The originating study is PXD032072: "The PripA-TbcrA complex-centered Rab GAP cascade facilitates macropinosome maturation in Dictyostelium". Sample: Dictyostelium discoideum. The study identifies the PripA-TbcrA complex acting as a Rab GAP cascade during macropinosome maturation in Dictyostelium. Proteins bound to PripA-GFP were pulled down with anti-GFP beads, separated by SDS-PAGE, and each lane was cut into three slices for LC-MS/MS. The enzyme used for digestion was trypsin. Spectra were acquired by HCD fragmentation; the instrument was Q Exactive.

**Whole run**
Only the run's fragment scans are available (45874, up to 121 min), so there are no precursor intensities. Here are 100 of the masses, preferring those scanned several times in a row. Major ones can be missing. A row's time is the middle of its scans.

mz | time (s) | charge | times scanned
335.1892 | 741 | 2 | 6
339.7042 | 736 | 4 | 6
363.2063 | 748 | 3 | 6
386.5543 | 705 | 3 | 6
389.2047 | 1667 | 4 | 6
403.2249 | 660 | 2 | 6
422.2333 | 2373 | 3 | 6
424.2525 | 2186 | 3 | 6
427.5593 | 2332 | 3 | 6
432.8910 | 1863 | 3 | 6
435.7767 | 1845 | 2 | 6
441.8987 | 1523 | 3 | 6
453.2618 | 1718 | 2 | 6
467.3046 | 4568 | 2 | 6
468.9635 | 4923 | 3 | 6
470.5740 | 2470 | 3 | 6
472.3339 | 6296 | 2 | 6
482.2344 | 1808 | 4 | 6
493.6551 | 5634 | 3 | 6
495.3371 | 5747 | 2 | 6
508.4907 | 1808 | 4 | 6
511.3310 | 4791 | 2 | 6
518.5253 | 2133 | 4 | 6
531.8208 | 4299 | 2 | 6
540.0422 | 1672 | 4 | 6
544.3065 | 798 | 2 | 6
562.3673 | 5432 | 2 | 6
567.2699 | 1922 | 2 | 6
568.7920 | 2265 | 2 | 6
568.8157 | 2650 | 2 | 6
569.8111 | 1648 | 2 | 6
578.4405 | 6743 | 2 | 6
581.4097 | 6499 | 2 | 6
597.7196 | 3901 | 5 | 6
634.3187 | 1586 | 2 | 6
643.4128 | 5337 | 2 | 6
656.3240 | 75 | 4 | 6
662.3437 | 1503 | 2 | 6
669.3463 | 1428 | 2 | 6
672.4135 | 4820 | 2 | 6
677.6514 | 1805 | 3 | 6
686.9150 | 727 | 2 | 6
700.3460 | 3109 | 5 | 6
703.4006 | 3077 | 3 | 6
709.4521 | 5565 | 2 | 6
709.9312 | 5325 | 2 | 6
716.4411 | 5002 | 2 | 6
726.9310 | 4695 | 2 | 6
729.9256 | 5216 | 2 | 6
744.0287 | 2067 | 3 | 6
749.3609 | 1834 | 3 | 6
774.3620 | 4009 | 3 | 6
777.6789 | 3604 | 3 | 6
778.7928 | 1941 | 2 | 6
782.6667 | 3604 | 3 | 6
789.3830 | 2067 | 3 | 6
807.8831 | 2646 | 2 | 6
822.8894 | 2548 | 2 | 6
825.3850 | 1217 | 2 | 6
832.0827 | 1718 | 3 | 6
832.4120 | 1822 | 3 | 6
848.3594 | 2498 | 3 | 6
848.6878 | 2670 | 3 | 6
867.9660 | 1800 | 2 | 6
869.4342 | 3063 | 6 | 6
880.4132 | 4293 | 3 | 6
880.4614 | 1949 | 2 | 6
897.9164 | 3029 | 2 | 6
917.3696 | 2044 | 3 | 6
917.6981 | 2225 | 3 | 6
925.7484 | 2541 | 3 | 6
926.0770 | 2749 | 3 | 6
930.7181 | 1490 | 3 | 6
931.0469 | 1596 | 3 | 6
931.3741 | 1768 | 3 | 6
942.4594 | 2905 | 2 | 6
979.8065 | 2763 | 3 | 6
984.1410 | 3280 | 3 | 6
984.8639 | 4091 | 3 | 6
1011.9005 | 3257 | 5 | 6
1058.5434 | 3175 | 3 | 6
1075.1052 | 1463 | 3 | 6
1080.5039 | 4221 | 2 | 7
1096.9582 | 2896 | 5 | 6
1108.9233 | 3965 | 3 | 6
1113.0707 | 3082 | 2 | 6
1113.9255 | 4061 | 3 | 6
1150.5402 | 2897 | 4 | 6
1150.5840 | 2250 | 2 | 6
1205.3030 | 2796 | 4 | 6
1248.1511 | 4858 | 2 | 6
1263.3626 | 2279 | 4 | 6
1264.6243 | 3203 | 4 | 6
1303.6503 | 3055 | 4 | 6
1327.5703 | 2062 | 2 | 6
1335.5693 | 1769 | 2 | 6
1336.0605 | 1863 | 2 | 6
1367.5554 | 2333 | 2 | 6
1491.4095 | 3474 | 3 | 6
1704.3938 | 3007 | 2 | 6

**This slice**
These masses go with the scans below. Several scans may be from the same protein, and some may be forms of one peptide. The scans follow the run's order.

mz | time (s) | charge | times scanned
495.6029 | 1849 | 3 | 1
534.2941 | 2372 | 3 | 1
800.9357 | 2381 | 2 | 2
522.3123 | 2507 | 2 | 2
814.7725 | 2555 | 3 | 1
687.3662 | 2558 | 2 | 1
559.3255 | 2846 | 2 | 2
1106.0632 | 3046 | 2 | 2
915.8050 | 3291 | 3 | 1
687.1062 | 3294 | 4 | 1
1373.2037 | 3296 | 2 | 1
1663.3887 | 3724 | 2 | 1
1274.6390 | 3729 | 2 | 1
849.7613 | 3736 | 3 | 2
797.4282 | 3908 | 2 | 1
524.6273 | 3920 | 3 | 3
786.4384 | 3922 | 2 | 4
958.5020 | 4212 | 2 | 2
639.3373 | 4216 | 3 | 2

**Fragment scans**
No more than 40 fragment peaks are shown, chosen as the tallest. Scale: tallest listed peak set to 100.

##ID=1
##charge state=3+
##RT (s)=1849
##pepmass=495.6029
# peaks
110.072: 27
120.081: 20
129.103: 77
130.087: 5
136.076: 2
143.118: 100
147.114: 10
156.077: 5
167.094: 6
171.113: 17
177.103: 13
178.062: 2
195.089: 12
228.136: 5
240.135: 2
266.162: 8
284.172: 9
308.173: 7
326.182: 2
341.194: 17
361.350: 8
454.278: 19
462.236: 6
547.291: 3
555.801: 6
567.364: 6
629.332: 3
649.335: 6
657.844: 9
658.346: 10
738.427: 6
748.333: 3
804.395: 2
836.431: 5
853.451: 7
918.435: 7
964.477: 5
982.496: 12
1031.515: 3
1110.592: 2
Top candidate: GIGFKEDGNILGHK
Match confidence: 0.75
Next best: none
Assigned peaks: 110.072 imm H, 120.081 imm F, 129.103 y1-H2O, 130.087 y1-NH3, 143.118 a2, 147.114 y1, 167.094 int. GH-CO, 171.113 b2, 195.089 int. GH, 228.136 b3, 266.162 y2-H2O, 284.172 y2, 308.173 int. LGH, 341.194 y3, 454.278 y4, 462.236 int. GFKE, 547.291 y10-NH3 2+, 555.801 y10 2+, 567.364 y5, 629.332 y11 2+, 649.335 y12-NH3 2+, 657.844 y12 2+, 658.346 y12 2+ M+1, 738.427 y7, 804.395 b8, 836.431 y8-NH3, 853.451 y8, 918.435 b9, 964.477 y9-H2O, 982.496 y9, 1031.515 b10, 1110.592 y10

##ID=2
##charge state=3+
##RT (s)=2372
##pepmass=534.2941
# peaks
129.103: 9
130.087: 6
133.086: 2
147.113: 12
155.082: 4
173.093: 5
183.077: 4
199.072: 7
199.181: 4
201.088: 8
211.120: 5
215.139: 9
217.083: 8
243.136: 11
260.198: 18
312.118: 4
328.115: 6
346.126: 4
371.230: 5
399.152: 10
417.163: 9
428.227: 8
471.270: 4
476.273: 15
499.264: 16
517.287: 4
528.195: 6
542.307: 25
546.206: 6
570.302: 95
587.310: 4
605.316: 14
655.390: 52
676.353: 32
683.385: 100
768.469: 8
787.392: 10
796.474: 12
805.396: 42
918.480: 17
Top candidate: ARAEAAIIEAESEIK
Match confidence: 0.99
Next best: none
From: Major vault protein beta (mvpB, P54659)
Assigned peaks: 129.103 y1-H2O, 130.087 y1-NH3, 147.113 y1, 173.093 int. AE-CO, 183.077 int. AE-H2O, 199.072 int. ES-H2O, 201.088 int. AE, 211.120 b2-NH3, 215.139 int. IE-CO, 217.083 int. ES, 243.136 int. IE, 260.198 y2, 328.115 int. ESE-H2O, 346.126 int. ESE, 371.230 y3-H2O, 417.163 int. EAES, 428.227 b4, 471.270 a5, 476.273 y4, 499.264 b5, 542.307 a6, 570.302 b6, 605.316 y5, 655.390 a7, 676.353 y6, 683.385 b7, 787.392 y7-H2O, 796.474 b8, 805.396 y7, 918.480 y8

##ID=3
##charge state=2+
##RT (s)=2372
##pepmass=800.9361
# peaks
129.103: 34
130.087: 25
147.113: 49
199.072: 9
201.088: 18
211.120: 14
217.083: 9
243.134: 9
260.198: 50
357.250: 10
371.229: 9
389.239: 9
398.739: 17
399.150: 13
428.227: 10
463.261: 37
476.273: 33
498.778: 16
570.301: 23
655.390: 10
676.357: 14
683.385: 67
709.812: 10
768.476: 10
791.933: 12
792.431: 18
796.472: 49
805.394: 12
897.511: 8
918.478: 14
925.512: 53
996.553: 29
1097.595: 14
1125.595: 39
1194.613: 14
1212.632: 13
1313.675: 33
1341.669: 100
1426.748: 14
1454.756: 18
Same neutral mass as scan 2, at another charge and at about the same time. Recurring here: that scan's b7, b8, y1, y2, y4, y6, y7 and y8.
Top candidate: ARAEAAIIEAESEIK
Match confidence: 0.99
Next best: none
From: Major vault protein beta (mvpB, P54659)
Assigned peaks: 129.103 y1-H2O, 130.087 y1-NH3, 147.113 y1, 199.072 int. ES-H2O, 201.088 int. AE, 211.120 b2-NH3, 217.083 int. ES, 243.134 int. IE, 260.198 y2, 371.229 y3-H2O, 389.239 y3, 398.739 b8 2+, 428.227 b4, 463.261 b9 2+, 476.273 y4, 498.778 b10 2+, 570.301 b6, 655.390 a7, 676.357 y6, 683.385 b7, 768.476 a8, 791.933 precursor-H2O 2+, 792.431 precursor-H2O 2+ M+1, 796.472 b8, 805.394 y7, 918.478 y8, 925.512 b9, 996.553 b10, 1097.595 a11, 1125.595 b11, 1194.613 b12-H2O, 1212.632 b12, 1313.675 a13, 1341.669 b13, 1454.756 b14

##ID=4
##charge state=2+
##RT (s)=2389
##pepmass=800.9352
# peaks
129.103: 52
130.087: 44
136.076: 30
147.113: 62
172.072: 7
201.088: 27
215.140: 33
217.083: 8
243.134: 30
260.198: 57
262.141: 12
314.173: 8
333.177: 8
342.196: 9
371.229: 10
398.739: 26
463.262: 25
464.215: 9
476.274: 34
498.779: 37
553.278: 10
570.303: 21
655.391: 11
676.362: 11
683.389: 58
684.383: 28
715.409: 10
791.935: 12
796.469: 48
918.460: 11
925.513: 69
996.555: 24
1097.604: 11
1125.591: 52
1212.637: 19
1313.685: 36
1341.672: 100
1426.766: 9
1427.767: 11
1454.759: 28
The same precursor as scan 3 and at about the same time. The peaks in common include scan 3's b11, b12, b13, b14, y1, y2, y4 and y6.
Top candidate: ARAEAAIIEAESEIK
Match confidence: 0.99
Next best: none
From: Major vault protein beta (mvpB, P54659)
Assigned peaks: 129.103 y1-H2O, 130.087 y1-NH3, 147.113 y1, 201.088 int. AE, 215.140 int. IE-CO, 217.083 int. ES, 243.134 int. IE, 260.198 y2, 314.173 int. IEA, 342.196 b7 2+, 371.229 y3-H2O, 398.739 b8 2+, 463.262 b9 2+, 476.274 y4, 498.779 b10 2+, 553.278 b6-NH3, 570.303 b6, 655.391 a7, 676.362 y6, 683.389 b7, 791.935 precursor-H2O 2+, 796.469 b8, 925.513 b9, 996.555 b10, 1097.604 a11, 1125.591 b11, 1212.637 b12, 1341.672 b13, 1426.766 a14, 1427.767 a14 M+1, 1454.759 b14

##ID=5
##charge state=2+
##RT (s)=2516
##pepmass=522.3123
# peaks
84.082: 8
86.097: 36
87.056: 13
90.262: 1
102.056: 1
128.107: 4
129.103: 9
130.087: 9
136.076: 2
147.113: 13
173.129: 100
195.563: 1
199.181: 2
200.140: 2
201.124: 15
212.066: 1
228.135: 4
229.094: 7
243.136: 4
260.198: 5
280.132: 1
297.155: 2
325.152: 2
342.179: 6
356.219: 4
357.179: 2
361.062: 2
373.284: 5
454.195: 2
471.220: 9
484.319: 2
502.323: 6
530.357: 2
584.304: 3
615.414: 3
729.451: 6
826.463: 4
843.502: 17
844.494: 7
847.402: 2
Top candidate: SLNNLELIK
Match confidence: 0.99
Next best: none
From: Major vault protein beta (mvpB, P54659)
Assigned peaks: 84.082 imm K-NH3, 86.097 imm L/I, 87.056 imm N, 102.056 imm E, 129.103 y1-H2O, 130.087 y1-NH3, 147.113 y1, 173.129 a2, 200.140 int. LN-CO, 201.124 b2, 228.135 int. LN, 229.094 int. NN, 243.136 int. LE, 260.198 y2, 297.155 b3-H2O, 342.179 int. LNN, 356.219 y6-H2O 2+, 357.179 int. NLE, 373.284 y3, 471.220 int. NNLE, 484.319 y4-H2O, 502.323 y4, 615.414 y5, 729.451 y6, 826.463 y7-NH3, 843.502 y7

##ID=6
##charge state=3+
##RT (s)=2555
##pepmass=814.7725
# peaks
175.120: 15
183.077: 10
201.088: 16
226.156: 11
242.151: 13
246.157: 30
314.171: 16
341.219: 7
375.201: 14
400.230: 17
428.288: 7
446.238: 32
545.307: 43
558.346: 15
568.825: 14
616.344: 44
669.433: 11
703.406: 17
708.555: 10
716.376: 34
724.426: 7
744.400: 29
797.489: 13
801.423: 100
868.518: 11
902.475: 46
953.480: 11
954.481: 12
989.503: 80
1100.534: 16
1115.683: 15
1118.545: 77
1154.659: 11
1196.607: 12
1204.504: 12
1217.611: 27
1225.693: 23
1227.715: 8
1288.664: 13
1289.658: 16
Top candidate: SKLVQLQAQSAAVESTGQAVAEAR
Match confidence: 0.99
Next best: none
From: Major vault protein beta (mvpB, P54659)
Assigned peaks: 175.120 y1, 183.077 int. AE-H2O, 201.088 int. AE, 242.151 int. QL, 246.157 y2, 341.219 int. LVQ, 375.201 y3, 428.288 b4, 446.238 y4, 545.307 y5, 568.825 b11-H2O 2+, 616.344 y6, 669.433 b6, 744.400 y7, 797.489 b7, 801.423 y8, 902.475 y9, 989.503 y10, 1100.534 y11-H2O, 1118.545 y11, 1154.659 b11, 1217.611 y12, 1225.693 b12, 1288.664 y13, 1289.658 y13 M+1

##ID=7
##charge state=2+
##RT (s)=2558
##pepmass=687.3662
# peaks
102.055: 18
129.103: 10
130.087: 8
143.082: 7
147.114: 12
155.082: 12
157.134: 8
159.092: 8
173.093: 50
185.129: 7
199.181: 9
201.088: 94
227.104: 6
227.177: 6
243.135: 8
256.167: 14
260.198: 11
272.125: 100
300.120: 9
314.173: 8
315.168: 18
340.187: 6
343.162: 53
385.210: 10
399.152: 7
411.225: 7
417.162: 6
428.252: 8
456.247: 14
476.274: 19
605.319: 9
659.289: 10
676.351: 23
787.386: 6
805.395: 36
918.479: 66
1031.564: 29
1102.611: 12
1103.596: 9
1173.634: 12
Relative to scan 4, the neutral mass is about 227.14 Da lighter. The peaks in common include scan 4's y1, y2, y4 and y6. Moved by the same mass: scan 4's b6 to 343.162 (b4 here), b7 to 456.247 (b5 here).
Top candidate: AEAAIIEAESEIK
Match confidence: 0.99
Next best: none
From: Major vault protein beta (mvpB, P54659)
Assigned peaks: 102.055 imm E, 129.103 y1-H2O, 130.087 y1-NH3, 143.082 int. AA, 147.114 y1, 157.134 int. AI-CO, 173.093 a2, 185.129 int. AI, 199.181 int. II-CO, 201.088 b2, 227.177 int. II, 243.135 int. IE, 256.167 int. AAI, 260.198 y2, 272.125 b3, 314.173 int. IEA, 315.168 a4, 343.162 b4, 385.210 int. EAAI, 417.162 int. EAES, 428.252 a5, 456.247 b5, 476.274 y4, 605.319 y5, 676.351 y6, 787.386 y7-H2O, 805.395 y7, 918.479 y8, 1031.564 y9, 1102.611 y10, 1173.634 y11

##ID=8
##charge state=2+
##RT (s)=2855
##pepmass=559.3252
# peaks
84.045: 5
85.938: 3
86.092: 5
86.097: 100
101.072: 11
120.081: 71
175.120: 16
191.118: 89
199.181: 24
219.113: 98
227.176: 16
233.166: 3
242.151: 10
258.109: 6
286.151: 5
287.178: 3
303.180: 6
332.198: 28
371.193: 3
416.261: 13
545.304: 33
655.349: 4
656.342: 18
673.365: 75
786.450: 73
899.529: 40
Top candidate: no reliable match

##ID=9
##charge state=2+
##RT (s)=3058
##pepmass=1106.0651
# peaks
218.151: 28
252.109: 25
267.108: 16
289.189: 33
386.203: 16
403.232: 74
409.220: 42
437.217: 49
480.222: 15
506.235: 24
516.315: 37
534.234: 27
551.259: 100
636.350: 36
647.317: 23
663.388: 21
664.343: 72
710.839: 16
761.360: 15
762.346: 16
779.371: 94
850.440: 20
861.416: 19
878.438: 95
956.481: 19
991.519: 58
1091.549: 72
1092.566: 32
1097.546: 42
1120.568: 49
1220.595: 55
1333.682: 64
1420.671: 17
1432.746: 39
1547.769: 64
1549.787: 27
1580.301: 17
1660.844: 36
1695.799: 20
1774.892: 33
Top candidate: LGEHNIDVLEGNEQFINAAK
Match confidence: 0.99
Next best: none
From: Trypsin (P00761, Sus scrofa), a common contaminant
Assigned peaks: 218.151 y2, 252.109 int. HN, 267.108 int. EH, 289.189 y3, 386.203 y4-NH3, 403.232 y4, 409.220 a4, 437.217 b4, 480.222 int. HNID, 516.315 y5, 534.234 b5-NH3, 551.259 b5, 636.350 a6, 647.317 b6-NH3, 663.388 y6, 664.343 b6, 710.839 b13 2+, 761.360 b7-H2O, 762.346 b7-NH3, 779.371 b7, 850.440 a8, 861.416 b8-NH3, 878.438 b8, 956.481 y17 2+, 991.519 b9, 1091.549 y10, 1092.566 a10, 1097.546 precursor-NH3 2+, 1120.568 b10, 1220.595 y11, 1333.682 y12, 1420.671 b13, 1432.746 y13, 1547.769 y14, 1660.844 y15, 1695.799 b15, 1774.892 y16

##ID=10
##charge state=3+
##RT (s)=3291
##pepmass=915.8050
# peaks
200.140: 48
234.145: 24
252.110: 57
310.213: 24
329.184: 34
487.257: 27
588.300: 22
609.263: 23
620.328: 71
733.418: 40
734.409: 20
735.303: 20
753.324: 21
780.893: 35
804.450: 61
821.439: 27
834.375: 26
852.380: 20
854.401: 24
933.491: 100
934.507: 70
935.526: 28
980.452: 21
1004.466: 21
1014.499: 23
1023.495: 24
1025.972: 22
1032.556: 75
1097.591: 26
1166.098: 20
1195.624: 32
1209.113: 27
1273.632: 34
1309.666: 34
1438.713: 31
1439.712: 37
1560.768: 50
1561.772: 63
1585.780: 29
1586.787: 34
Top candidate: AKESATIETTKFENYVEALGSDTIK
Match confidence: 0.99
Next best: none
From: Major vault protein beta (mvpB, P54659)
Assigned peaks: 200.140 b2, 329.184 b3, 487.257 b5, 588.300 b6, 620.328 y6, 733.418 y7, 804.450 y8, 933.491 y9, 1032.556 y10, 1195.624 y11, 1209.113 y22 2+, 1273.632 y23 2+, 1309.666 y12, 1438.713 y13, 1439.712 y13 M+1, 1585.780 y14, 1586.787 y14 M+1

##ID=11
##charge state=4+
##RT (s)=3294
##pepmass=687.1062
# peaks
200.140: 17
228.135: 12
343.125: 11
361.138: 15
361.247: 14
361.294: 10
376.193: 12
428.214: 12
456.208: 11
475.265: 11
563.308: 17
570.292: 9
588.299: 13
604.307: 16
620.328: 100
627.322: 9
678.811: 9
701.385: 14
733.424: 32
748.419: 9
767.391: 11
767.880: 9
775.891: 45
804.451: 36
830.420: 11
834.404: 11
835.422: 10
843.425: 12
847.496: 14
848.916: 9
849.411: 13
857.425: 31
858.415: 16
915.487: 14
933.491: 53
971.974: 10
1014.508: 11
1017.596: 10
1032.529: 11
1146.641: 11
The same neutral mass as scan 10, at another charge and at about the same time. Recurring here: scan 10's b2, b6, y6, y8 and y9.
Top candidate: AKESATIETTKFENYVEALGSDTIK
Match confidence: 0.99
Next best: none
From: Major vault protein beta (mvpB, P54659)
Assigned peaks: 200.140 b2, 361.138 int. GSDT, 361.247 y3, 563.308 y5, 570.292 b6-H2O, 588.299 b6, 620.328 y6, 701.385 b7, 775.891 b14 2+, 804.451 y8, 830.420 b8, 848.916 b15-NH3 2+, 849.411 b15-NH3 2+ M+1, 857.425 b15 2+, 915.487 y9-H2O, 933.491 y9, 1014.508 b10-H2O, 1032.529 b10

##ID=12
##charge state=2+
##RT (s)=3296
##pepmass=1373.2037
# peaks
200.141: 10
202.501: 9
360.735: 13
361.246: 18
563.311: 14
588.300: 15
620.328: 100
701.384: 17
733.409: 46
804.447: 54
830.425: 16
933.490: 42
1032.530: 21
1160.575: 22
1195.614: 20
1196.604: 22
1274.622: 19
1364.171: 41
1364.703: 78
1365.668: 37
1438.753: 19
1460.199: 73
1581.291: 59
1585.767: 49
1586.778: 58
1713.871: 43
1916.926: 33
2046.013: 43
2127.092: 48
The same neutral mass as scan 10, at another charge and at about the same time. The peaks in common include scan 10's b2, b6, y6, y7, y8, y9, y11 and y14.
Top candidate: AKESATIETTKFENYVEALGSDTIK
Match confidence: 0.99
Next best: none
From: Major vault protein beta (mvpB, P54659)
Assigned peaks: 200.141 b2, 361.246 y3, 563.311 y5, 588.300 b6, 620.328 y6, 701.384 b7, 733.409 y7, 804.447 y8, 830.425 b8, 933.490 y9, 1032.530 b10, 1195.614 y11, 1364.171 precursor-H2O 2+, 1364.703 precursor-NH3 2+, 1585.767 y14, 1586.778 y14 M+1, 1713.871 y15

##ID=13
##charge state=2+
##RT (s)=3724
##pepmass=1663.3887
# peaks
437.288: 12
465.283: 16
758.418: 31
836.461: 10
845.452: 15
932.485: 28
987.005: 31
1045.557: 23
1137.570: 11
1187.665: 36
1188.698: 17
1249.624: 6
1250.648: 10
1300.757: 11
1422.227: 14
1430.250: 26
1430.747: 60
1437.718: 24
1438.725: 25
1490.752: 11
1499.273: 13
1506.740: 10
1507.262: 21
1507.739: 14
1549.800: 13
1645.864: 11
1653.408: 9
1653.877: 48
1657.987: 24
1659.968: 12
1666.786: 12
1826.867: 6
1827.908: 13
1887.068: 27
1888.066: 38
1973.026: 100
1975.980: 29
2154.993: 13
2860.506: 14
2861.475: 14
Top candidate: IITHPNFNGNTLDNDIM(ox)LIKLSSPATLNSR
Match confidence: 0.60
Next best: none
From: Trypsin (P00761, Sus scrofa), a common contaminant, if the peptide is right
Assigned peaks: 437.288 a4, 465.283 b4, 758.418 y7, 845.452 y8, 932.485 y9, 1045.557 y10, 1422.227 y26-H2O 2+, 1437.718 b13, 1438.725 b13 M+1, 1490.752 y27-H2O 2+, 1659.968 y15, 1666.786 b15, 2861.475 y26

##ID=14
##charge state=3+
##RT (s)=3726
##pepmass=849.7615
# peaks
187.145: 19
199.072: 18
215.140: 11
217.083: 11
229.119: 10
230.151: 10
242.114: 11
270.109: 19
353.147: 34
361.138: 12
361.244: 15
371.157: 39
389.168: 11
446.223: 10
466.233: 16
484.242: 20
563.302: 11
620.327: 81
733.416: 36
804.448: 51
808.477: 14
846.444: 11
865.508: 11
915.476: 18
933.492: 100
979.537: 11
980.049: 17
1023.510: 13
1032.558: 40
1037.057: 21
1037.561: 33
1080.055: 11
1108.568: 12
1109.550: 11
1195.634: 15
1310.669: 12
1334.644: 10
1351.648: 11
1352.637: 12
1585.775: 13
Top candidate: ESATIETTKFENYVEALGSDTIK as its M+1 isotope
Match confidence: 0.80
Next best: ESATIETTKFEN(deam)YVEALGSDTIK (0.20)
Either deamidation, or the instrument picked a heavier isotope.
From: Major vault protein beta (mvpB, P54659)
Assigned peaks (best match): 187.145 int. TI-CO, 199.072 b2-H2O, 215.140 int. TI, 217.083 b2, 229.119 int. VE, 230.151 int. TK, 270.109 b3-H2O, 361.138 int. GSDT, 361.244 y3, 371.157 b4-H2O, 389.168 b4, 484.242 b5-H2O, 563.302 y5, 620.327 y6, 733.416 y7, 804.448 y8, 915.476 y9-H2O, 933.492 y9, 1032.558 y10, 1108.568 b10, 1195.634 y11, 1351.648 b12, 1585.775 y14

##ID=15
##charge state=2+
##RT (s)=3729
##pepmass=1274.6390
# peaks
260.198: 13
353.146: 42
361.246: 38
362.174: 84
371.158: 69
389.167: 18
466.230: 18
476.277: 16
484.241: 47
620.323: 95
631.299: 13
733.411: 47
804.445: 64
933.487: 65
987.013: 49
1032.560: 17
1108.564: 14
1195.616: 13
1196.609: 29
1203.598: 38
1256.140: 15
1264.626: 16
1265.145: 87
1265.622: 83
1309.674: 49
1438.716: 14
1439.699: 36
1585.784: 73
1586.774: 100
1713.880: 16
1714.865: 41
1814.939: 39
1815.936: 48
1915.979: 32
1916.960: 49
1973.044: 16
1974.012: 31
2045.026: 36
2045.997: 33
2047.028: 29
Top candidate: ESATIETTKFENYVEALGSDTIK as its M+2 isotope
Match confidence: 0.99
Next best: none
From: Major vault protein beta (mvpB, P54659)
Assigned peaks: 260.198 y2, 361.246 y3, 371.158 b4-H2O, 389.167 b4, 476.277 y4, 484.241 b5-H2O, 620.323 y6, 631.299 b6, 733.411 y7, 804.445 y8, 933.487 y9, 1032.560 y10, 1108.564 b10, 1195.616 y11, 1196.609 y11 M+1, 1264.626 precursor-H2O 2+, 1265.145 precursor-NH3 2+, 1309.674 y12, 1438.716 y13, 1585.784 y14, 1586.774 y14 M+1, 1713.880 y15, 1814.939 y16, 1815.936 y16 M+1, 1915.979 y17, 2045.026 y18

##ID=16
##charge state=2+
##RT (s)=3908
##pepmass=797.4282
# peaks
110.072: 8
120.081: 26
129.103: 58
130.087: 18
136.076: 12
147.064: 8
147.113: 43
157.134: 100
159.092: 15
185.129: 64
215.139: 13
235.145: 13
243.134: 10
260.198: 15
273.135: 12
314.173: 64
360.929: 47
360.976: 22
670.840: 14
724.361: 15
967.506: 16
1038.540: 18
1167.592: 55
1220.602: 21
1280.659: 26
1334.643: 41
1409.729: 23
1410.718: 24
Top candidate: AIEIEALSEIENLK and a sodium ion in place of a proton (+21.982 Da), position not fixed by the fragments
Match confidence: 0.90
Next best: none
From: Major vault protein beta (mvpB, P54659)
Assigned peaks: 129.103 y1-H2O, 130.087 y1-NH3, 147.113 y1, 157.134 a2, 185.129 b2, 215.139 int. IE-CO, 243.134 int. IE, 260.198 y2, 314.173 b3, 967.506 y8, 1038.540 y9, 1167.592 y10, 1220.602 b11, 1280.659 y11, 1334.643 b12, 1409.729 y12

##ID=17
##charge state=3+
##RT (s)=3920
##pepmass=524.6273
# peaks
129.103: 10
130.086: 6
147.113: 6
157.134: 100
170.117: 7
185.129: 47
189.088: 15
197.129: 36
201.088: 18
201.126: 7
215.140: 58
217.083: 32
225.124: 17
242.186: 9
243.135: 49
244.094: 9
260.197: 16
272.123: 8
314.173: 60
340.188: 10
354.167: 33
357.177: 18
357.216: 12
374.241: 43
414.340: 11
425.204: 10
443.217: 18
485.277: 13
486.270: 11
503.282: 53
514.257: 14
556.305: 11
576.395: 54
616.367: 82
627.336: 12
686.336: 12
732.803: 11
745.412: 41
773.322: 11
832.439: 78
Compared with scan 16, the neutral mass is about 21.98 Da lighter. The peaks in common include that scan's b2, b3, y1 and y2.
Top candidate: AIEIEALSEIENLK
Match confidence: 0.99
Next best: none
From: Major vault protein beta (mvpB, P54659)
Assigned peaks: 129.103 y1-H2O, 130.086 y1-NH3, 147.113 y1, 157.134 a2, 185.129 b2, 189.088 int. SE-CO, 201.088 int. EA, 201.126 int. LS, 215.140 int. IE-CO, 217.083 int. SE, 225.124 int. IE-H2O, 242.186 y2-H2O, 243.135 int. IE, 244.094 int. EN, 260.197 y2, 314.173 b3, 357.177 int. IEN, 357.216 y3-NH3, 374.241 y3, 443.217 int. EIEA, 485.277 y4-H2O, 503.282 y4, 556.305 b5, 616.367 y5, 627.336 b6, 745.412 y6, 832.439 y7

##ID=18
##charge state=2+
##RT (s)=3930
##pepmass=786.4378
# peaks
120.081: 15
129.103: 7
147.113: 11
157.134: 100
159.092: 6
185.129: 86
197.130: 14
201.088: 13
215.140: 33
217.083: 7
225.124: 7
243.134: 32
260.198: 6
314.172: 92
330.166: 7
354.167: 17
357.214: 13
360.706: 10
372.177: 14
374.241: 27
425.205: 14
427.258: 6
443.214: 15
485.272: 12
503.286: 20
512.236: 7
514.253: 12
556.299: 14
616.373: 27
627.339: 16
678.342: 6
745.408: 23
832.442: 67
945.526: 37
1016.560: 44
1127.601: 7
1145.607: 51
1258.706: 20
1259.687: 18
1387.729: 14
The same neutral mass as scan 17, at another charge and at about the same time. Shared peaks include that scan's b6, y1, y2, y3, y4, y5, y6 and y7.
Top candidate: AIEIEALSEIENLK
Match confidence: 0.99
Next best: none
From: Major vault protein beta (mvpB, P54659)
Assigned peaks: 129.103 y1-H2O, 147.113 y1, 157.134 a2, 185.129 b2, 201.088 int. EA, 215.140 int. IE-CO, 217.083 int. SE, 225.124 int. IE-H2O, 243.134 int. IE, 260.198 y2, 314.172 b3, 330.166 int. LSE, 354.167 int. EIE-H2O, 357.214 y3-NH3, 372.177 int. EIE, 374.241 y3, 427.258 b4, 443.214 int. EIEA, 485.272 y4-H2O, 503.286 y4, 556.299 b5, 616.373 y5, 627.339 b6, 745.408 y6, 832.442 y7, 945.526 y8, 1016.560 y9, 1127.601 y10-H2O, 1145.607 y10, 1387.729 y12

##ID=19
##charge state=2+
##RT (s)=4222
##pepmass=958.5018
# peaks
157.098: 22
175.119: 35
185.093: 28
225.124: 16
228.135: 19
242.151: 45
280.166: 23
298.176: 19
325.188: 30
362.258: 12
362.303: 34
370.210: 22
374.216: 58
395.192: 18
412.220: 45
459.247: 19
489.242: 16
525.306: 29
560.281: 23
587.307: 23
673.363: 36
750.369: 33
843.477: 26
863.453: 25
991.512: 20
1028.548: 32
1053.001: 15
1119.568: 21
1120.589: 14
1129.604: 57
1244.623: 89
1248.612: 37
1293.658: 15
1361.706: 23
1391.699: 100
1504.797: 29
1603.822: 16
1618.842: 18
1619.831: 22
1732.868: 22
Top candidate: SPLNLFDTANGLIADAQR
Match confidence: 0.99
Next best: none
From: Major vault protein beta (mvpB, P54659)
Assigned peaks: 157.098 a2, 175.119 y1, 185.093 b2, 228.135 int. LN, 280.166 b3-H2O, 298.176 b3, 325.188 int. PLN, 374.216 y3, 395.192 b4-NH3, 412.220 b4, 489.242 y4, 525.306 b5, 560.281 y5, 673.363 y6, 843.477 y8, 1028.548 y10, 1129.604 y11, 1244.623 y12, 1391.699 y13, 1504.797 y14, 1618.842 y15

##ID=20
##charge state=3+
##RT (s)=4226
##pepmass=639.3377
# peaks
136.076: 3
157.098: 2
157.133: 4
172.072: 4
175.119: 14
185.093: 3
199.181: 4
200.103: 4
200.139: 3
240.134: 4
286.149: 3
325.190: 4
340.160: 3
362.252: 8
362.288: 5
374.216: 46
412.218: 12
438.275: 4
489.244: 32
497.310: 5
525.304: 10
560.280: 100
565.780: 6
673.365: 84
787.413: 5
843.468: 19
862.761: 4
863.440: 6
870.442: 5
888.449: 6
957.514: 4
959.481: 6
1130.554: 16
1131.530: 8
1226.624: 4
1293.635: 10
Same neutral mass as scan 19, at another charge and at about the same time. Shared peaks include that scan's b4, b5, y1, y3, y4, y5, y6 and y8.
Top candidate: SPLNLFDTANGLIADAQR
Match confidence: 0.99
Next best: none
From: Major vault protein beta (mvpB, P54659)
Assigned peaks: 157.098 a2, 172.072 int. NG, 175.119 y1, 185.093 b2, 200.103 int. AQ, 286.149 y2-NH3, 325.190 int. PLN, 374.216 y3, 412.218 b4, 438.275 int. PLNL, 489.244 y4, 497.310 a5, 525.304 b5, 560.280 y5, 673.365 y6, 843.468 y8, 870.442 b8-H2O, 888.449 b8, 957.514 y9, 959.481 b9, 1130.554 b11

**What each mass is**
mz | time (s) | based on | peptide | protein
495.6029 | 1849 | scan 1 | GIGFKEDGNILGHK (uncertain) | -
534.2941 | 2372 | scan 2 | ARAEAAIIEAESEIK | mvpB
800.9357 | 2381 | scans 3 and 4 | ARAEAAIIEAESEIK | mvpB
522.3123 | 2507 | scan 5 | SLNNLELIK | mvpB
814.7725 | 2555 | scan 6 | SKLVQLQAQSAAVESTGQAVAEAR | mvpB
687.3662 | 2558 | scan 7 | AEAAIIEAESEIK | mvpB
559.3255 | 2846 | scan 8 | unknown | -
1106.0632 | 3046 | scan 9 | LGEHNIDVLEGNEQFINAAK | Trypsin (P00761) of Sus scrofa, a contaminant
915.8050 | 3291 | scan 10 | AKESATIETTKFENYVEALGSDTIK | mvpB
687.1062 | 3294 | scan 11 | AKESATIETTKFENYVEALGSDTIK | mvpB
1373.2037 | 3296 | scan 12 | AKESATIETTKFENYVEALGSDTIK | mvpB
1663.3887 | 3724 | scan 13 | IITHPNFNGNTLDNDIM(ox)LIKLSSPATLNSR (uncertain) | Trypsin (P00761) of Sus scrofa, a contaminant, if the peptide is right
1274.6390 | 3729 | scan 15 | ESATIETTKFENYVEALGSDTIK as its M+2 isotope | mvpB
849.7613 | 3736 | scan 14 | ESATIETTKFENYVEALGSDTIK as its M+1 isotope (uncertain) | mvpB
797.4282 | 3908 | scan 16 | AIEIEALSEIENLK + a sodium ion in place of a proton (+21.982 Da) (site open) | mvpB
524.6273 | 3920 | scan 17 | AIEIEALSEIENLK | mvpB
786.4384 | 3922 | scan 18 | AIEIEALSEIENLK | mvpB
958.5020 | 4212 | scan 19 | SPLNLFDTANGLIADAQR | mvpB
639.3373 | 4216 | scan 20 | SPLNLFDTANGLIADAQR | mvpB

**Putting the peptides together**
- Scans 2, 3, 4, 5, 6, 7, 10, 11, 12, 14, 15, 16, 17, 18, 19 and 20: 8 peptides of Major vault protein beta (mvpB, P54659). These scans cover residues 690-728, 736-749, 761-794 and 823-840 of its 846 residues.